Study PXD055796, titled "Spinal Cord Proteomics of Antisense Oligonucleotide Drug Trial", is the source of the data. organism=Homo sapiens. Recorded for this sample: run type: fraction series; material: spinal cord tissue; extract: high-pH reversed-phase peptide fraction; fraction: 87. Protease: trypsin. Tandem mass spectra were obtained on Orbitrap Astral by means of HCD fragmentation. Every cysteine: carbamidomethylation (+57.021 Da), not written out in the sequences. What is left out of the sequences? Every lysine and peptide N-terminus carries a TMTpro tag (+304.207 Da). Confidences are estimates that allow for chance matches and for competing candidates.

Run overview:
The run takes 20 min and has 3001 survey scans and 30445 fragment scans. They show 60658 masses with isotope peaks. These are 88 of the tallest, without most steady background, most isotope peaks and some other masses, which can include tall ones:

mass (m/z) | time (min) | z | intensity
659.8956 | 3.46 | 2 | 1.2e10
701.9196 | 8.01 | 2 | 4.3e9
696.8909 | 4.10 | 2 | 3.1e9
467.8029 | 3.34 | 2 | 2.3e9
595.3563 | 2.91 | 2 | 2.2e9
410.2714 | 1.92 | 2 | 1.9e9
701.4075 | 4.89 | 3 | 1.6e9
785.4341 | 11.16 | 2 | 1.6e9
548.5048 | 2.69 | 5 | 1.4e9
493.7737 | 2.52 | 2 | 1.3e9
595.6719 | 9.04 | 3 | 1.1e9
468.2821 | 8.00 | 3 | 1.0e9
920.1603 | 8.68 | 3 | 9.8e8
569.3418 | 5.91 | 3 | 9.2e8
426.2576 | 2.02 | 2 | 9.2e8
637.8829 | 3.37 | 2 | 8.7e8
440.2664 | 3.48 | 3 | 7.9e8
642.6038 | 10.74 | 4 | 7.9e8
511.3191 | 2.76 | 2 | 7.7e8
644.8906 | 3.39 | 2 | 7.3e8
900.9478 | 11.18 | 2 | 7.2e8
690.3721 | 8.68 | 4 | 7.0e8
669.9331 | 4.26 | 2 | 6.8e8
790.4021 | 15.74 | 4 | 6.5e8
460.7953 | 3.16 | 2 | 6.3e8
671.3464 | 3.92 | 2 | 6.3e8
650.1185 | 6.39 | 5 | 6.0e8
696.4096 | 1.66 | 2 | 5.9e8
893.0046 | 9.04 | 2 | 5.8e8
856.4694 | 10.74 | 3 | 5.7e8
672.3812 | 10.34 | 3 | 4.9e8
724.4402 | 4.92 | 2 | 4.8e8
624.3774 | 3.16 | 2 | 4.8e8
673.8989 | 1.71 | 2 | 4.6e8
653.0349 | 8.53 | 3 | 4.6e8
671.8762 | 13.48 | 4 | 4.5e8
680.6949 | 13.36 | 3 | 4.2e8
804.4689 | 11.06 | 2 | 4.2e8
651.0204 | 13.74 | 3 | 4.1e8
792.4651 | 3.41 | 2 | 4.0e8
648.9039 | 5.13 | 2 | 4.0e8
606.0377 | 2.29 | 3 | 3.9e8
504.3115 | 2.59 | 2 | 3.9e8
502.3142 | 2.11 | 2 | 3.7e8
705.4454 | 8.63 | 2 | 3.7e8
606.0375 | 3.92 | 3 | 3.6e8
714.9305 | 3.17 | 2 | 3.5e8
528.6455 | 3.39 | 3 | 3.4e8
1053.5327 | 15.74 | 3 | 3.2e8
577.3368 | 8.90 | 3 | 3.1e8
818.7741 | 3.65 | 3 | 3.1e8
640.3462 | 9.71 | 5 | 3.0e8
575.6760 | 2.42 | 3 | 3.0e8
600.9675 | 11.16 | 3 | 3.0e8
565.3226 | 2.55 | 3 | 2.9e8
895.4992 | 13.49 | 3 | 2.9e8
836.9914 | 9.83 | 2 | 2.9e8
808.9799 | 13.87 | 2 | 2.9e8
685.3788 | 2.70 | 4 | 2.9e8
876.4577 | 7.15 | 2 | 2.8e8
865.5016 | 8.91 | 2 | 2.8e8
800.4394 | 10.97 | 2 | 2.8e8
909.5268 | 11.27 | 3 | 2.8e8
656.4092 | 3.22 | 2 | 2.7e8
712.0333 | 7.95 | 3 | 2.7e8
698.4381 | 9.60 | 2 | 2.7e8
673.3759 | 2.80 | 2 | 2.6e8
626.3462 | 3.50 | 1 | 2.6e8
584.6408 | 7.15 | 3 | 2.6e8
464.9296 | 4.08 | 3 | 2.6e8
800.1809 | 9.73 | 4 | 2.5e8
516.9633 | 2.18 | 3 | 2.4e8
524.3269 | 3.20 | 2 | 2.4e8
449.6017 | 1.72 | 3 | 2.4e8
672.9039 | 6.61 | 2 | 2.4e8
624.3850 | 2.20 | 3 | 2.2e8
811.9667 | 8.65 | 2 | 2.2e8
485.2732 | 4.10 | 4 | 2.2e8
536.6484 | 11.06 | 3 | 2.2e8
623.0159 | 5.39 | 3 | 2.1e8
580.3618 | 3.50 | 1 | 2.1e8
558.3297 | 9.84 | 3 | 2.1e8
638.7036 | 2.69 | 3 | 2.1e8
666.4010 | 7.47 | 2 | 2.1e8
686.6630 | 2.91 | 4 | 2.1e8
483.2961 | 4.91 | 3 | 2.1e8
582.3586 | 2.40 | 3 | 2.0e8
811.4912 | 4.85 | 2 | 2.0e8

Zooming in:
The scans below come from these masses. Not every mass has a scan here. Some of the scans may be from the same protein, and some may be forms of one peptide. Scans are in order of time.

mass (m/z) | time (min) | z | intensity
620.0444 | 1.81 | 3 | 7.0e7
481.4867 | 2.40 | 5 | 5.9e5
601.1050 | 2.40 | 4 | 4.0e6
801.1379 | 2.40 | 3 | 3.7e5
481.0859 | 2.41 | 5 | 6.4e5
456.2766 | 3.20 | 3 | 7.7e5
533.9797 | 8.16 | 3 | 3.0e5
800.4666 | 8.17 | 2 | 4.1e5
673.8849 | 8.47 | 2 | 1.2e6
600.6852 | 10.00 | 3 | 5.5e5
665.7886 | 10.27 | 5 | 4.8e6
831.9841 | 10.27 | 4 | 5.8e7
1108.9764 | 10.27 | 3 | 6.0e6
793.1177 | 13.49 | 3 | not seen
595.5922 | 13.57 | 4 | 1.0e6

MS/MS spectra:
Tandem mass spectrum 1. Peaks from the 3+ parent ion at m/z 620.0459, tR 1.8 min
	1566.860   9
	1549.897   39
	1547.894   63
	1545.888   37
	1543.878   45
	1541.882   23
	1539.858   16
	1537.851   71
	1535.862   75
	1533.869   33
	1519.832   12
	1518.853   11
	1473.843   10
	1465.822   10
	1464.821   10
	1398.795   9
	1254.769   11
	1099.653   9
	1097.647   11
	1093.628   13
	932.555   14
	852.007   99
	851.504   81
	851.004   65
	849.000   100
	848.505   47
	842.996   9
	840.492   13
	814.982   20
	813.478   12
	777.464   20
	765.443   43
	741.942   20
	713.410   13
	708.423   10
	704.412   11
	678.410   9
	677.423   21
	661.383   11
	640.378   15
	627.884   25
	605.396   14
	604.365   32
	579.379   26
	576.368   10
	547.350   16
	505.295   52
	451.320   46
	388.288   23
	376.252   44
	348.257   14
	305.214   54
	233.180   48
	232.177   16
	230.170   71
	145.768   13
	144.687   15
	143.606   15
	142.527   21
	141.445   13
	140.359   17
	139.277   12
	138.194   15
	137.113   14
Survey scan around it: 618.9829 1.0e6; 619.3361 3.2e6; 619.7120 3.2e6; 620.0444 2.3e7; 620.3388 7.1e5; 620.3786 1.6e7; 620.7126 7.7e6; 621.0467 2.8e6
Peptide matches:
  AEVGKGEQK (99%)
From: Neurofilament medium polypeptide (NEFM, P07197)
Fragment matches: 451.320 (y_1); 579.379 (y_2); 708.423 (y_3); 765.443 (y_4); 1254.769 (y_6); 627.884 (y_6++); 677.423 (y_7++); 741.942 (y_8++); 376.252 (b_1); 505.295 (b_2); 604.365 (b_3); 661.383 (b_4); 547.350 (b_5++); 640.378 (b_7++); 704.412 (b_8++); 348.257 (a_1); 576.368 (a_3); 305.214 (intact tag)

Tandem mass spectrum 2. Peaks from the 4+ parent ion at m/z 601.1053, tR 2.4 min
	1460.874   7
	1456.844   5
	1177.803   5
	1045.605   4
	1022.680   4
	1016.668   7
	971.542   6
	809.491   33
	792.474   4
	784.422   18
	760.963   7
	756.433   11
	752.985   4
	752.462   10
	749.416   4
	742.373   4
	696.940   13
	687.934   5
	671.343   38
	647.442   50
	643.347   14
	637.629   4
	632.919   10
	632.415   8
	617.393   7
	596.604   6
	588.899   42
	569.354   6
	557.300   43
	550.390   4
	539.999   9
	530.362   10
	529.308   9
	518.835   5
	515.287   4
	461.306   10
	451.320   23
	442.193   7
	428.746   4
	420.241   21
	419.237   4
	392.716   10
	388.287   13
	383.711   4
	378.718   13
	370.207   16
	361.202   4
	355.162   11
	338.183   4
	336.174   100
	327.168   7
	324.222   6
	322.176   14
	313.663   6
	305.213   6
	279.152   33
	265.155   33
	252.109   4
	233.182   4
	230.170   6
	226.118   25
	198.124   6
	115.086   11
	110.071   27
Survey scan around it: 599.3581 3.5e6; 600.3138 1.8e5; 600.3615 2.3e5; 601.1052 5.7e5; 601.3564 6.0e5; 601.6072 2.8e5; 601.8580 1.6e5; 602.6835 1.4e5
Peptide matches:
  DHNIPQESPKPVK (99%)
From: Isoform 2 of Myosin-10 (MYH10, P35580-2) (or a close relative)
Fragment matches: 451.320 (y_1); 550.390 (y_2); 647.442 (y_3); 324.222 (y_3++); 588.899 (y_5++); 632.415 (y_6++); 696.940 (y_7++); 760.963 (y_8++); 809.491 (y_9++); 539.999 (y_9+++); 420.241 (b_1); 557.300 (b_2); 279.152 (b_2++); 671.343 (b_3); 336.174 (b_3++); 784.422 (b_4); 392.716 (b_4++); 687.934 (y_7-H2O++); 752.462 (y_8-NH3++); 327.168 (b_3-H2O++); 383.711 (b_4-H2O++); 529.308 (a_2); 643.347 (a_3); 756.433 (a_4); 596.604 (parent-H2O++++); 198.124 (PQ-CO internal); 226.118 (PQ internal); 252.109 (HN internal); 355.162 (PQE internal); 442.193 (PQES internal); 530.362 (PK internal); 617.393 (SPK internal); 971.542 (PQESPK internal); 110.071 (immonium H); 305.213 (intact tag); 632.919 (y_6++ iso1)

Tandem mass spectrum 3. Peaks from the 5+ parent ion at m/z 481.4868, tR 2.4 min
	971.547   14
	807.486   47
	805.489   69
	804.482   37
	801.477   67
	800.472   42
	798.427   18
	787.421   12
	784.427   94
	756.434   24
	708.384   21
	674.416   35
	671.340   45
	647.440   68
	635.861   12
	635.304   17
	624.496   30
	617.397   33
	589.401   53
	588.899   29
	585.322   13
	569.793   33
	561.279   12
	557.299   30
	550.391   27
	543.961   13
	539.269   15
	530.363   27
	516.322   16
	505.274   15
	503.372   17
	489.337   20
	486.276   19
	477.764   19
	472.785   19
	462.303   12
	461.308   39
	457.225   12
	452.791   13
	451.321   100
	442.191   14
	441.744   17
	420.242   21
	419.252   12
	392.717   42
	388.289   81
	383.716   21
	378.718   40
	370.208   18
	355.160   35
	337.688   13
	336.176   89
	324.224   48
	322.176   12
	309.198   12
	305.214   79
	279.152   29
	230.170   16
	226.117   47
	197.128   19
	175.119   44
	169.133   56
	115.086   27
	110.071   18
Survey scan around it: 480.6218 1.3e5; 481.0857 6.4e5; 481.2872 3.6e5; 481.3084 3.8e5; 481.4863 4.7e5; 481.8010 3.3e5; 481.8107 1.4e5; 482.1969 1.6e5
Peptide matches:
  DHNIPQESPKPVK with an M+2 precursor (99%)
From: Isoform 2 of Myosin-10 (MYH10, P35580-2) (or a close relative)
Fragment matches: 451.321 (y_1); 550.391 (y_2); 647.440 (y_3); 324.224 (y_3++); 588.899 (y_5++); 420.242 (b_1); 557.299 (b_2); 279.152 (b_2++); 671.340 (b_3); 336.176 (b_3++); 784.427 (b_4); 392.717 (b_4++); 505.274 (b_6++); 569.793 (b_7++); 383.716 (b_4-H2O++); 561.279 (b_7-NH3++); 756.434 (a_4); 355.160 (PQE internal); 442.191 (PQES internal); 617.397 (SPK internal); 971.547 (PQESPK internal); 110.071 (immonium H); 305.214 (intact tag); 589.401 (y_5++ iso1)

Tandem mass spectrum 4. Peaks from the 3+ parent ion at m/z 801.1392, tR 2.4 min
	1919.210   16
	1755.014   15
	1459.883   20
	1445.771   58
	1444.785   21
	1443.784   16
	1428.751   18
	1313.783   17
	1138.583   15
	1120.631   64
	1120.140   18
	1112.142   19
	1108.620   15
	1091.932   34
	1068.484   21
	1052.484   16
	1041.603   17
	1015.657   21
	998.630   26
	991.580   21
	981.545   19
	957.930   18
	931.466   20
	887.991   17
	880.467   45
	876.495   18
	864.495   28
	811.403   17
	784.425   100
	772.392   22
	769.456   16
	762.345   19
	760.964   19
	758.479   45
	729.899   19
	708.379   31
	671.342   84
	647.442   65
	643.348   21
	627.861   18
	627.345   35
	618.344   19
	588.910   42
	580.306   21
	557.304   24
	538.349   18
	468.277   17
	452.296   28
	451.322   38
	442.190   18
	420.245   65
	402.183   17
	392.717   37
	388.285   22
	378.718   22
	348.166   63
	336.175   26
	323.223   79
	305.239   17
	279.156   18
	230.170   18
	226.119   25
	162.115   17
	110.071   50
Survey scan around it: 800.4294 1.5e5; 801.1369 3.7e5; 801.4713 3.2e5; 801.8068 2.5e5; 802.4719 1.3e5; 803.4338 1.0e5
The same neutral mass as scan 2, in a different charge state and at about the same time. The peaks in common include scan 2's b_3, b_3++, b_4, b_4++, y_1, y_3, y_5++ and y_8++.
Peptide matches:
  DHNIPQESPKPVK (99%)
From: Isoform 2 of Myosin-10 (MYH10, P35580-2) (or a close relative)
Fragment matches: 451.322 (y_1); 647.442 (y_3); 588.910 (y_5++); 760.964 (y_8++); 991.580 (y_12++); 420.245 (b_1); 557.304 (b_2); 279.156 (b_2++); 671.342 (b_3); 336.175 (b_3++); 784.425 (b_4); 392.717 (b_4++); 1138.583 (b_7); 643.348 (a_3); 442.190 (PQES internal); 110.071 (immonium H)

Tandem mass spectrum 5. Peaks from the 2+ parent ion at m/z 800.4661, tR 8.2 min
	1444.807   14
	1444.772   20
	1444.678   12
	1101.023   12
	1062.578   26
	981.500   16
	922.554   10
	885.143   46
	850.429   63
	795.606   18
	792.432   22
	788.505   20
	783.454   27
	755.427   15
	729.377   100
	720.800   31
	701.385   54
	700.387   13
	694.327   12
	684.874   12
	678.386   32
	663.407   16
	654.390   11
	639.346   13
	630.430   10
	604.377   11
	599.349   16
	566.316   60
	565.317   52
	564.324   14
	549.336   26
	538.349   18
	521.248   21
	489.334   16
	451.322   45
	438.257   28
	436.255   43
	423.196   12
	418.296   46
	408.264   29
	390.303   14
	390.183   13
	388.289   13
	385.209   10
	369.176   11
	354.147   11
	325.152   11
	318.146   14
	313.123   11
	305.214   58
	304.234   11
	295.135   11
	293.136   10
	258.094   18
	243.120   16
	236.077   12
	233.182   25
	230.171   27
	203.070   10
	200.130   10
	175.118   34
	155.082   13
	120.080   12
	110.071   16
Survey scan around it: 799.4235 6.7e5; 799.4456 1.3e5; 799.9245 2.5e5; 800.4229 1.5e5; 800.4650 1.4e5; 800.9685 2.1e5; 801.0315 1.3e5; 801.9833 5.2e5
Peptide matches:
  MLEGDLVSK (99%)
From: Tudor domain-containing protein 7 (TDRD7, Q8NHU6)
Fragment matches: 451.322 (y_1); 538.349 (y_2); 922.554 (y_6); 436.255 (b_1); 549.336 (b_2); 678.386 (b_3); 850.429 (b_5); 1062.578 (b_7); 408.264 (a_1); 385.209 (GDLV internal); 305.214 (intact tag)

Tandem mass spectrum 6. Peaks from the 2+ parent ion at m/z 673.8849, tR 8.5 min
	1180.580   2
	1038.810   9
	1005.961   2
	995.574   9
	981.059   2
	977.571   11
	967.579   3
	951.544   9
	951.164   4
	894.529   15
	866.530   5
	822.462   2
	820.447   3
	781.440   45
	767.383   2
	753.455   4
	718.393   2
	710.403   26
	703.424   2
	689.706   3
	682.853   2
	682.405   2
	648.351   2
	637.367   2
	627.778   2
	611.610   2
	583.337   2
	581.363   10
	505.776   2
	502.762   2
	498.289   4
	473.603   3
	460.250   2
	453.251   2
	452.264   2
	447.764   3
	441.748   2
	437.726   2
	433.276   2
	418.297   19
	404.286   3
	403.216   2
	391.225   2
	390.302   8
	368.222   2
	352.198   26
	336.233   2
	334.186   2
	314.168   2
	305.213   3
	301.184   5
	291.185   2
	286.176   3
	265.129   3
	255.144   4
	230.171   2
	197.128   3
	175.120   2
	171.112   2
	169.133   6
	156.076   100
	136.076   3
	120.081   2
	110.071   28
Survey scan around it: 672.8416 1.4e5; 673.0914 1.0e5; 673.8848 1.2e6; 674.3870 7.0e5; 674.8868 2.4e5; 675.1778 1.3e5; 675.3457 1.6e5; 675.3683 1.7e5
Peptide matches:
  LYEALTPVH (99%)
From: Cleavage and polyadenylation specificity factor subunit 3 (CPSF3, Q9UKF6)
Fragment matches: 156.076 (y_1); 255.144 (y_2); 352.198 (y_3); 453.251 (y_4); 637.367 (y_6); 418.297 (b_1); 581.363 (b_2); 710.403 (b_3); 781.440 (b_4); 894.529 (b_5); 995.574 (b_6); 334.186 (y_3-H2O); 977.571 (b_6-H2O); 390.302 (a_1); 682.405 (a_3); 866.530 (a_5); 967.579 (a_6); 169.133 (PV-CO internal); 197.128 (PV internal); 286.176 (ALT internal); 314.168 (EAL internal); 110.071 (immonium H); 136.076 (immonium Y); 305.213 (intact tag)

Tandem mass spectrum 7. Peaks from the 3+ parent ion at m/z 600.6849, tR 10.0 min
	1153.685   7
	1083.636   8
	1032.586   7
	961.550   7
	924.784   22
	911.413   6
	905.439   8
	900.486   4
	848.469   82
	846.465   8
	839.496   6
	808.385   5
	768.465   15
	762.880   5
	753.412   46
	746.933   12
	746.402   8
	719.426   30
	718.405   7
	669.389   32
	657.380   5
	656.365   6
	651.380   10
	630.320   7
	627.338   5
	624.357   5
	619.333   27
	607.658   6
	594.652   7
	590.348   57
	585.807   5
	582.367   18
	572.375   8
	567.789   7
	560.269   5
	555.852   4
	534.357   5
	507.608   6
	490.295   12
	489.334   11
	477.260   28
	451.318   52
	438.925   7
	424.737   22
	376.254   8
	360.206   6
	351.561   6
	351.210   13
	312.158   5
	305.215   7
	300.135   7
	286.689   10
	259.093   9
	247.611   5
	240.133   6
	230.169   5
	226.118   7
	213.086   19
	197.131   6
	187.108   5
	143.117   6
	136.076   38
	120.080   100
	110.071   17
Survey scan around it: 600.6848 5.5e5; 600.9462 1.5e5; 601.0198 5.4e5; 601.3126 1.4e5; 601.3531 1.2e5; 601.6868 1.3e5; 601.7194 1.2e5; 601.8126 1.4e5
Peptide matches:
  AITEELAVSMK (99%)
From: Neurofilament medium polypeptide (NEFM, P07197)
Fragment matches: 451.318 (y_1); 582.367 (y_2); 669.389 (y_3); 768.465 (y_4); 839.496 (y_5); 656.365 (y_9++); 376.254 (b_1); 489.334 (b_2); 719.426 (b_4); 848.469 (b_5); 961.550 (b_6); 1032.586 (b_7); 651.380 (y_3-H2O); 572.375 (b_3-H2O); 305.215 (intact tag)

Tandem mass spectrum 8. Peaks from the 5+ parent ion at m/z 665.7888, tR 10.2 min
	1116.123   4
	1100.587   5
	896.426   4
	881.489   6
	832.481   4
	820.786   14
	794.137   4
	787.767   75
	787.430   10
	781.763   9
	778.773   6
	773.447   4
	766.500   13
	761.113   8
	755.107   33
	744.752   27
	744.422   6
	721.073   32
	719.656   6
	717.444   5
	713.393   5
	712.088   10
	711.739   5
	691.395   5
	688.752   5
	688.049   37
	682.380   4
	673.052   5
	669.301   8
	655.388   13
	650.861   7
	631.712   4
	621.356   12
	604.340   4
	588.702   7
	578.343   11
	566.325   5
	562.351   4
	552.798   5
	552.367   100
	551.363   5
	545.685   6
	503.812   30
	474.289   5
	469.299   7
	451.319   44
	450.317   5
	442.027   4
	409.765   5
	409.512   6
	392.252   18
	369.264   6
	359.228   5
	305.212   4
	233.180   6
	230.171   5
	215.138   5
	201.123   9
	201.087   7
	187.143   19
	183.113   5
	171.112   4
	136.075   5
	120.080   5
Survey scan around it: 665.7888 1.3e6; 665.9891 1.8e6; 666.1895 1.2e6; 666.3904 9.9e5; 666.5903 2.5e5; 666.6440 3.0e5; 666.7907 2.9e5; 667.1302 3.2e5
Peptide matches:
  KAES(ph)PVKEEAVAEVVTITK (98%)
From: Neurofilament medium polypeptide (NEFM, P07197)
Fragment matches: 451.319 (y_1); 552.367 (y_2); 766.500 (y_4); 369.264 (b_1++); 469.299 (b_3++); 552.798 (b_4++); 650.861 (b_6++); 578.343 (b_7+++); 621.356 (b_8+++); 688.049 (b_10+++); 721.073 (b_11+++); 744.752 (b_12+++); 787.767 (b_13+++); 820.786 (b_14+++); 503.812 (b_4-H3PO4++); 171.112 (AV internal); 183.113 (VT-H2O internal); 187.143 (TI-CO internal); 201.087 (AE internal); 201.123 (VT internal); 215.138 (TI internal); 562.351 (KE internal); 691.395 (KEE internal); 305.212 (intact tag)

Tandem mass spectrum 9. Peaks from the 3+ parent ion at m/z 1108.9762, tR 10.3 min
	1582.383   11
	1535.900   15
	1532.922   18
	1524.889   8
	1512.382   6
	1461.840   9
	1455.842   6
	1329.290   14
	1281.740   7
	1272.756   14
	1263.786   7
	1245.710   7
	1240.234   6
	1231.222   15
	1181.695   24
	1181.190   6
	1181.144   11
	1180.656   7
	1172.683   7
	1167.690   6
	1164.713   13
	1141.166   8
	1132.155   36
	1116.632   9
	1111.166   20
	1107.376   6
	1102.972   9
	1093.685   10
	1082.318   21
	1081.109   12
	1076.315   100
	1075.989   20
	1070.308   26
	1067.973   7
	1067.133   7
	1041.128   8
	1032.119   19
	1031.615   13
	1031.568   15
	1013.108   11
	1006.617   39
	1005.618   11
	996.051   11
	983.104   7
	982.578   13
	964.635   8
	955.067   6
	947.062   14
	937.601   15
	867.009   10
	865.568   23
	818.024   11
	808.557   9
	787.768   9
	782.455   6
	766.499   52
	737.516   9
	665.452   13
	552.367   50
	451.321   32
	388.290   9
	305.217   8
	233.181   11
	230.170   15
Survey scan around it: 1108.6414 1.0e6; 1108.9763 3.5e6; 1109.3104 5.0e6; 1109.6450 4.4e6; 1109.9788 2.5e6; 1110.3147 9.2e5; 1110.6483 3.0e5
The same neutral mass as scan 8, in a different charge state and at about the same time. The peaks in common include that scan's y_1, y_2 and y_4.
Peptide matches:
  KAES(ph)PVKEEAVAEVVTITK (99%)
From: Neurofilament medium polypeptide (NEFM, P07197)
Fragment matches: 451.321 (y_1); 552.367 (y_2); 665.452 (y_3); 766.499 (y_4); 865.568 (y_5); 964.635 (y_6); 1093.685 (y_7); 1164.713 (y_8); 1263.786 (y_9); 1013.108 (y_13++); 1111.166 (y_15++); 737.516 (b_1); 808.557 (b_2); 937.601 (b_3); 867.009 (b_7++); 996.051 (b_9++); 1031.568 (b_10++); 1081.109 (b_11++); 1116.632 (b_12++); 1181.144 (b_13++); 1245.710 (y_18-H3PO4++); 1006.617 (b_4-H3PO4); 818.024 (b_7-H3PO4++); 947.062 (b_9-H3PO4++); 982.578 (b_10-H3PO4++); 1032.119 (b_11-H3PO4++); 1132.155 (b_13-H3PO4++); 1181.695 (b_14-H3PO4++); 1231.222 (b_15-H3PO4++); 1281.740 (b_16-H3PO4++); 1076.315 (parent-H3PO4+++); 1102.972 (parent-H2O+++); 305.217 (intact tag)

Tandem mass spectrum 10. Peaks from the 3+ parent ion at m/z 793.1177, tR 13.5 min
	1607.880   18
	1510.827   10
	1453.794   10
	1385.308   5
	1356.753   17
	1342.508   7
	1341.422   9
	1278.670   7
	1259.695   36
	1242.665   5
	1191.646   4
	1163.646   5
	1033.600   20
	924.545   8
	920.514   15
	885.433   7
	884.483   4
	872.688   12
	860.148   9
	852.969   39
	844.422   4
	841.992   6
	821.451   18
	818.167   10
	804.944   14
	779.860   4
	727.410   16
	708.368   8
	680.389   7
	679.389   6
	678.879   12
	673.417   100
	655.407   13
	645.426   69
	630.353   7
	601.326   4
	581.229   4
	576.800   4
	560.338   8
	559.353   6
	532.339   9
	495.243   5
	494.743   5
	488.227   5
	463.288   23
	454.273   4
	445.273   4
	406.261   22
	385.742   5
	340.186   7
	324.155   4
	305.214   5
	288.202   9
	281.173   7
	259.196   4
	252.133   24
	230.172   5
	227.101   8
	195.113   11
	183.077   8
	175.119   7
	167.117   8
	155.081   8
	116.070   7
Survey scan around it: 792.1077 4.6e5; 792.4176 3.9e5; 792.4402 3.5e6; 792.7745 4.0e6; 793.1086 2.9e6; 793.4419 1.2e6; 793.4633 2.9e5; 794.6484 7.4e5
Peptide matches:
  TGPLPPGPPPEIVIYQELR (99%)
From: Prostaglandin reductase 1 (PTGR1, Q14914)
Fragment matches: 175.119 (y_1); 288.202 (y_2); 708.368 (y_5); 821.451 (y_6); 920.514 (y_7); 1033.600 (y_8); 1259.695 (y_10); 630.353 (y_10++); 1356.753 (y_11); 678.879 (y_11++); 1453.794 (y_12); 727.410 (y_12++); 1510.827 (y_13); 1607.880 (y_14); 852.969 (y_15++); 406.261 (b_1); 463.288 (b_2); 560.338 (b_3); 673.417 (b_4); 924.545 (b_7); 1242.665 (y_10-NH3); 445.273 (b_2-H2O); 655.407 (b_4-H2O); 532.339 (a_3); 645.426 (a_4); 155.081 (GP internal); 167.117 (PP-CO internal); 195.113 (PP internal); 227.101 (PE internal); 252.133 (PPG internal); 324.155 (PPE internal); 340.186 (PEI internal); 305.214 (intact tag)

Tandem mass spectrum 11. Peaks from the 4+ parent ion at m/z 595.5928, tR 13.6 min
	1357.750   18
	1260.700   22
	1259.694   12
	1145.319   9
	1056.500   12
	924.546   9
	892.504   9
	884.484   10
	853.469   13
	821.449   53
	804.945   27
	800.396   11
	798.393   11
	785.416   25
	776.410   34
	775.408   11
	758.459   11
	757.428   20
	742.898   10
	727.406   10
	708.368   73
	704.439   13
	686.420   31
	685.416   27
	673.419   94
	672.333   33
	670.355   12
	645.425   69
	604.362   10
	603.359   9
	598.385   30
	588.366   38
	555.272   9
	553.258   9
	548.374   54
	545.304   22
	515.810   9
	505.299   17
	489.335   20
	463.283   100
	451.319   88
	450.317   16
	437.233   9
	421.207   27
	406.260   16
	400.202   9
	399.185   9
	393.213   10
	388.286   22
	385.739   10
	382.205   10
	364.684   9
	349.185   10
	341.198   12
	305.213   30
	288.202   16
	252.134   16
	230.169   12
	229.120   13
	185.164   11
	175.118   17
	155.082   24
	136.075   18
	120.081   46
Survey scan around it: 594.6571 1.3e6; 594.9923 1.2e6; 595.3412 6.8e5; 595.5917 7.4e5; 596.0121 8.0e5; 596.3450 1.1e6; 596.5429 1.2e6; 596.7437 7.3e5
Peptide matches:
  TGPLPPGPPPEIVIYQELR with an M+2 precursor (99%)
From: Prostaglandin reductase 1 (PTGR1, Q14914)
Fragment matches: 175.118 (y_1); 288.202 (y_2); 545.304 (y_4); 708.368 (y_5); 821.449 (y_6); 1259.694 (y_10); 727.406 (y_12++); 406.260 (b_1); 463.283 (b_2); 673.419 (b_4); 924.546 (b_7); 645.425 (a_4); 252.134 (PPG internal); 349.185 (PPGP internal); 421.207 (PPPE internal); 136.075 (immonium Y); 305.213 (intact tag); 1260.700 (y_10 iso1)

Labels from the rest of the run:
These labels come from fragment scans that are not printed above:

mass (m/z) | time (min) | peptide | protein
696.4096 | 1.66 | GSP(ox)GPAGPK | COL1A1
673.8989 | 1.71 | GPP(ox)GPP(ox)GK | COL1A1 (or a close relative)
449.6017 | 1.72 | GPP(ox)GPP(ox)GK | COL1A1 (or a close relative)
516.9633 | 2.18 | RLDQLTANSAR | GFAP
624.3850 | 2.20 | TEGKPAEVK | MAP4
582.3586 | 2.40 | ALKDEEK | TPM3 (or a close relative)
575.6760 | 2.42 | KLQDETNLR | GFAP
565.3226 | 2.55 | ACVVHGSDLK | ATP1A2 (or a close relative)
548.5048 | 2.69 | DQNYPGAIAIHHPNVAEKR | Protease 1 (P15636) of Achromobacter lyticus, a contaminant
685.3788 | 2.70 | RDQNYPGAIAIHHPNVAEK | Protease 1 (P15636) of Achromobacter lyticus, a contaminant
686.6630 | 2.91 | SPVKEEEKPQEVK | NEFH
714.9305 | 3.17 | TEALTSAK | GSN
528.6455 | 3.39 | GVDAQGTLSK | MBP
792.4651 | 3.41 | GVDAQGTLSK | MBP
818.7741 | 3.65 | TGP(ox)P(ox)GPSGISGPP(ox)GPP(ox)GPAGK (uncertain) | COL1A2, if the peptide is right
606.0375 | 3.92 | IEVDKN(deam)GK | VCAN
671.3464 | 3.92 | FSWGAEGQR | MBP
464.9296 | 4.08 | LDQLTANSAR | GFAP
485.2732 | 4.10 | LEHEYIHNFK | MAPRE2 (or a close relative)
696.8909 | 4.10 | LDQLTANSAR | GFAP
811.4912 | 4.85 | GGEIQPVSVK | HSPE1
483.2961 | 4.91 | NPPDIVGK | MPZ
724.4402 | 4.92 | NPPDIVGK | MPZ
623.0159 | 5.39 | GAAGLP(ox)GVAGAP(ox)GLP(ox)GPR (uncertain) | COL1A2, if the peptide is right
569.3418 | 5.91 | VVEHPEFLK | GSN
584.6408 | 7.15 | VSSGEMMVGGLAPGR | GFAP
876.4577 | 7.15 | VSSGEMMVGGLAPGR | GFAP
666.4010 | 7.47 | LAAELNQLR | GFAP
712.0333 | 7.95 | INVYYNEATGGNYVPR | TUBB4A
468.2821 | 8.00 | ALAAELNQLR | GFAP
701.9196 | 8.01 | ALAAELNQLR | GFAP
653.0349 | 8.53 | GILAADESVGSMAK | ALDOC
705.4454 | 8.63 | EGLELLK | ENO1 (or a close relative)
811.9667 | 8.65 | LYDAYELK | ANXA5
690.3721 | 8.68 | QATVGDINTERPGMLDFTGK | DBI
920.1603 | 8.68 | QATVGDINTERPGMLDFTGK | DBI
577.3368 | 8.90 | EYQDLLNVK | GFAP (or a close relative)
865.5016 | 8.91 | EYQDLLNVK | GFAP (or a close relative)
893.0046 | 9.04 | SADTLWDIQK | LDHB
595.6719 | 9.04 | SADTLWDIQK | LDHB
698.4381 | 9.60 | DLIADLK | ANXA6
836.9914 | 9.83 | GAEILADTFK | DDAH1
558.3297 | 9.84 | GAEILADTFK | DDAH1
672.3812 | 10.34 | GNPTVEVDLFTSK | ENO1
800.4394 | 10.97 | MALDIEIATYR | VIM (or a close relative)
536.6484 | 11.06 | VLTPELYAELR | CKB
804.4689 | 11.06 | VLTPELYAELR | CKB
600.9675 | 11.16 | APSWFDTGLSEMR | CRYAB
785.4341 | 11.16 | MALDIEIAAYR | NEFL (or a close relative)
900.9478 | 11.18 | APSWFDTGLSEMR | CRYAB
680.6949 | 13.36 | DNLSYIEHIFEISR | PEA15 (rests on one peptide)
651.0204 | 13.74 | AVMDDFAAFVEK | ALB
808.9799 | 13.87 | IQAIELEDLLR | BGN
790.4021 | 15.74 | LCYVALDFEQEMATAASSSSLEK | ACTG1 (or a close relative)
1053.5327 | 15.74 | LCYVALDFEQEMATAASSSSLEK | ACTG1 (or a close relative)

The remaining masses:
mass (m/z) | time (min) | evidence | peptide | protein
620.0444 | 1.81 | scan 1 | AEVGKGEQK | NEFM
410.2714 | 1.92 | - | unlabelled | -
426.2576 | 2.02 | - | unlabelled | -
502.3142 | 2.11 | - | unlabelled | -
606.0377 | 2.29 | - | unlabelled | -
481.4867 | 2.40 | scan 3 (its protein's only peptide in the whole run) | DHNIPQESPKPVK with an M+2 precursor | MYH10 (or a close relative) (rests on one peptide)
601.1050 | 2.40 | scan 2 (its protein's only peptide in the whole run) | DHNIPQESPKPVK | MYH10 (or a close relative) (rests on one peptide)
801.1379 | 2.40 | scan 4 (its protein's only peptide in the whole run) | DHNIPQESPKPVK | MYH10 (or a close relative) (rests on one peptide)
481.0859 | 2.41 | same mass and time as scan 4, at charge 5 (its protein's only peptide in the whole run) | DHNIPQESPKPVK | MYH10 (or a close relative) (rests on one peptide)
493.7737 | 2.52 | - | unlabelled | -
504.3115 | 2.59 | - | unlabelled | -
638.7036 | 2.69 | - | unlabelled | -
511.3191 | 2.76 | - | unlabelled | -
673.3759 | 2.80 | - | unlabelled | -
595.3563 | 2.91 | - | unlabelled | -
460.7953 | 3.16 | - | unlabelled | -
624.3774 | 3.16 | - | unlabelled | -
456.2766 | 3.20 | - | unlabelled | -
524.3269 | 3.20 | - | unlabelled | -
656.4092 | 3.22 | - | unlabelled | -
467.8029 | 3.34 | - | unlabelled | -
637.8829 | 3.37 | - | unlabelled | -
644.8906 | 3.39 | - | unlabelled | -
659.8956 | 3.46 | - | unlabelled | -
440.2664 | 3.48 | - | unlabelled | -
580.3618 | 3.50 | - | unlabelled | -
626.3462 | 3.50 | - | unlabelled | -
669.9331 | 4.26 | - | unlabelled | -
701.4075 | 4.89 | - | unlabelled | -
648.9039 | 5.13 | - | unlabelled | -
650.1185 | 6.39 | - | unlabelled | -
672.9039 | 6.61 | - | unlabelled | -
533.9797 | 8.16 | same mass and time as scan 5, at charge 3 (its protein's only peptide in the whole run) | MLEGDLVSK | TDRD7 (rests on one peptide)
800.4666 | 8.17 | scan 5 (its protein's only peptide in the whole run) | MLEGDLVSK | TDRD7 (rests on one peptide)
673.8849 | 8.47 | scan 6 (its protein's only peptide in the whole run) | LYEALTPVH | CPSF3 (rests on one peptide)
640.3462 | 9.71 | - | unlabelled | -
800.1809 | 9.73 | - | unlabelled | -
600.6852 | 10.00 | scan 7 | AITEELAVSMK | NEFM
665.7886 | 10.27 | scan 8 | KAES(ph)PVKEEAVAEVVTITK | NEFM
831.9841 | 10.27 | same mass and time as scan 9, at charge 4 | KAES(ph)PVKEEAVAEVVTITK | NEFM
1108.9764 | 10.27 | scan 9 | KAES(ph)PVKEEAVAEVVTITK | NEFM
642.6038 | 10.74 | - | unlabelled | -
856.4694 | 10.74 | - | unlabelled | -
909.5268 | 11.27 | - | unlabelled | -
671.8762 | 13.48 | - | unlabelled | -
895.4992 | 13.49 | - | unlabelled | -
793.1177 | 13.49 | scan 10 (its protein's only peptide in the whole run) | TGPLPPGPPPEIVIYQELR | PTGR1 (rests on one peptide)
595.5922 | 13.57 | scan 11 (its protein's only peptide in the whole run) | TGPLPPGPPPEIVIYQELR with an M+2 precursor | PTGR1 (rests on one peptide)

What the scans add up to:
- Scans 1, 7, 8 and 9: 3 peptides of Neurofilament medium polypeptide (NEFM, P07197). These scans cover residues 475-485, 694-702 and 733-751 of its 916 residues.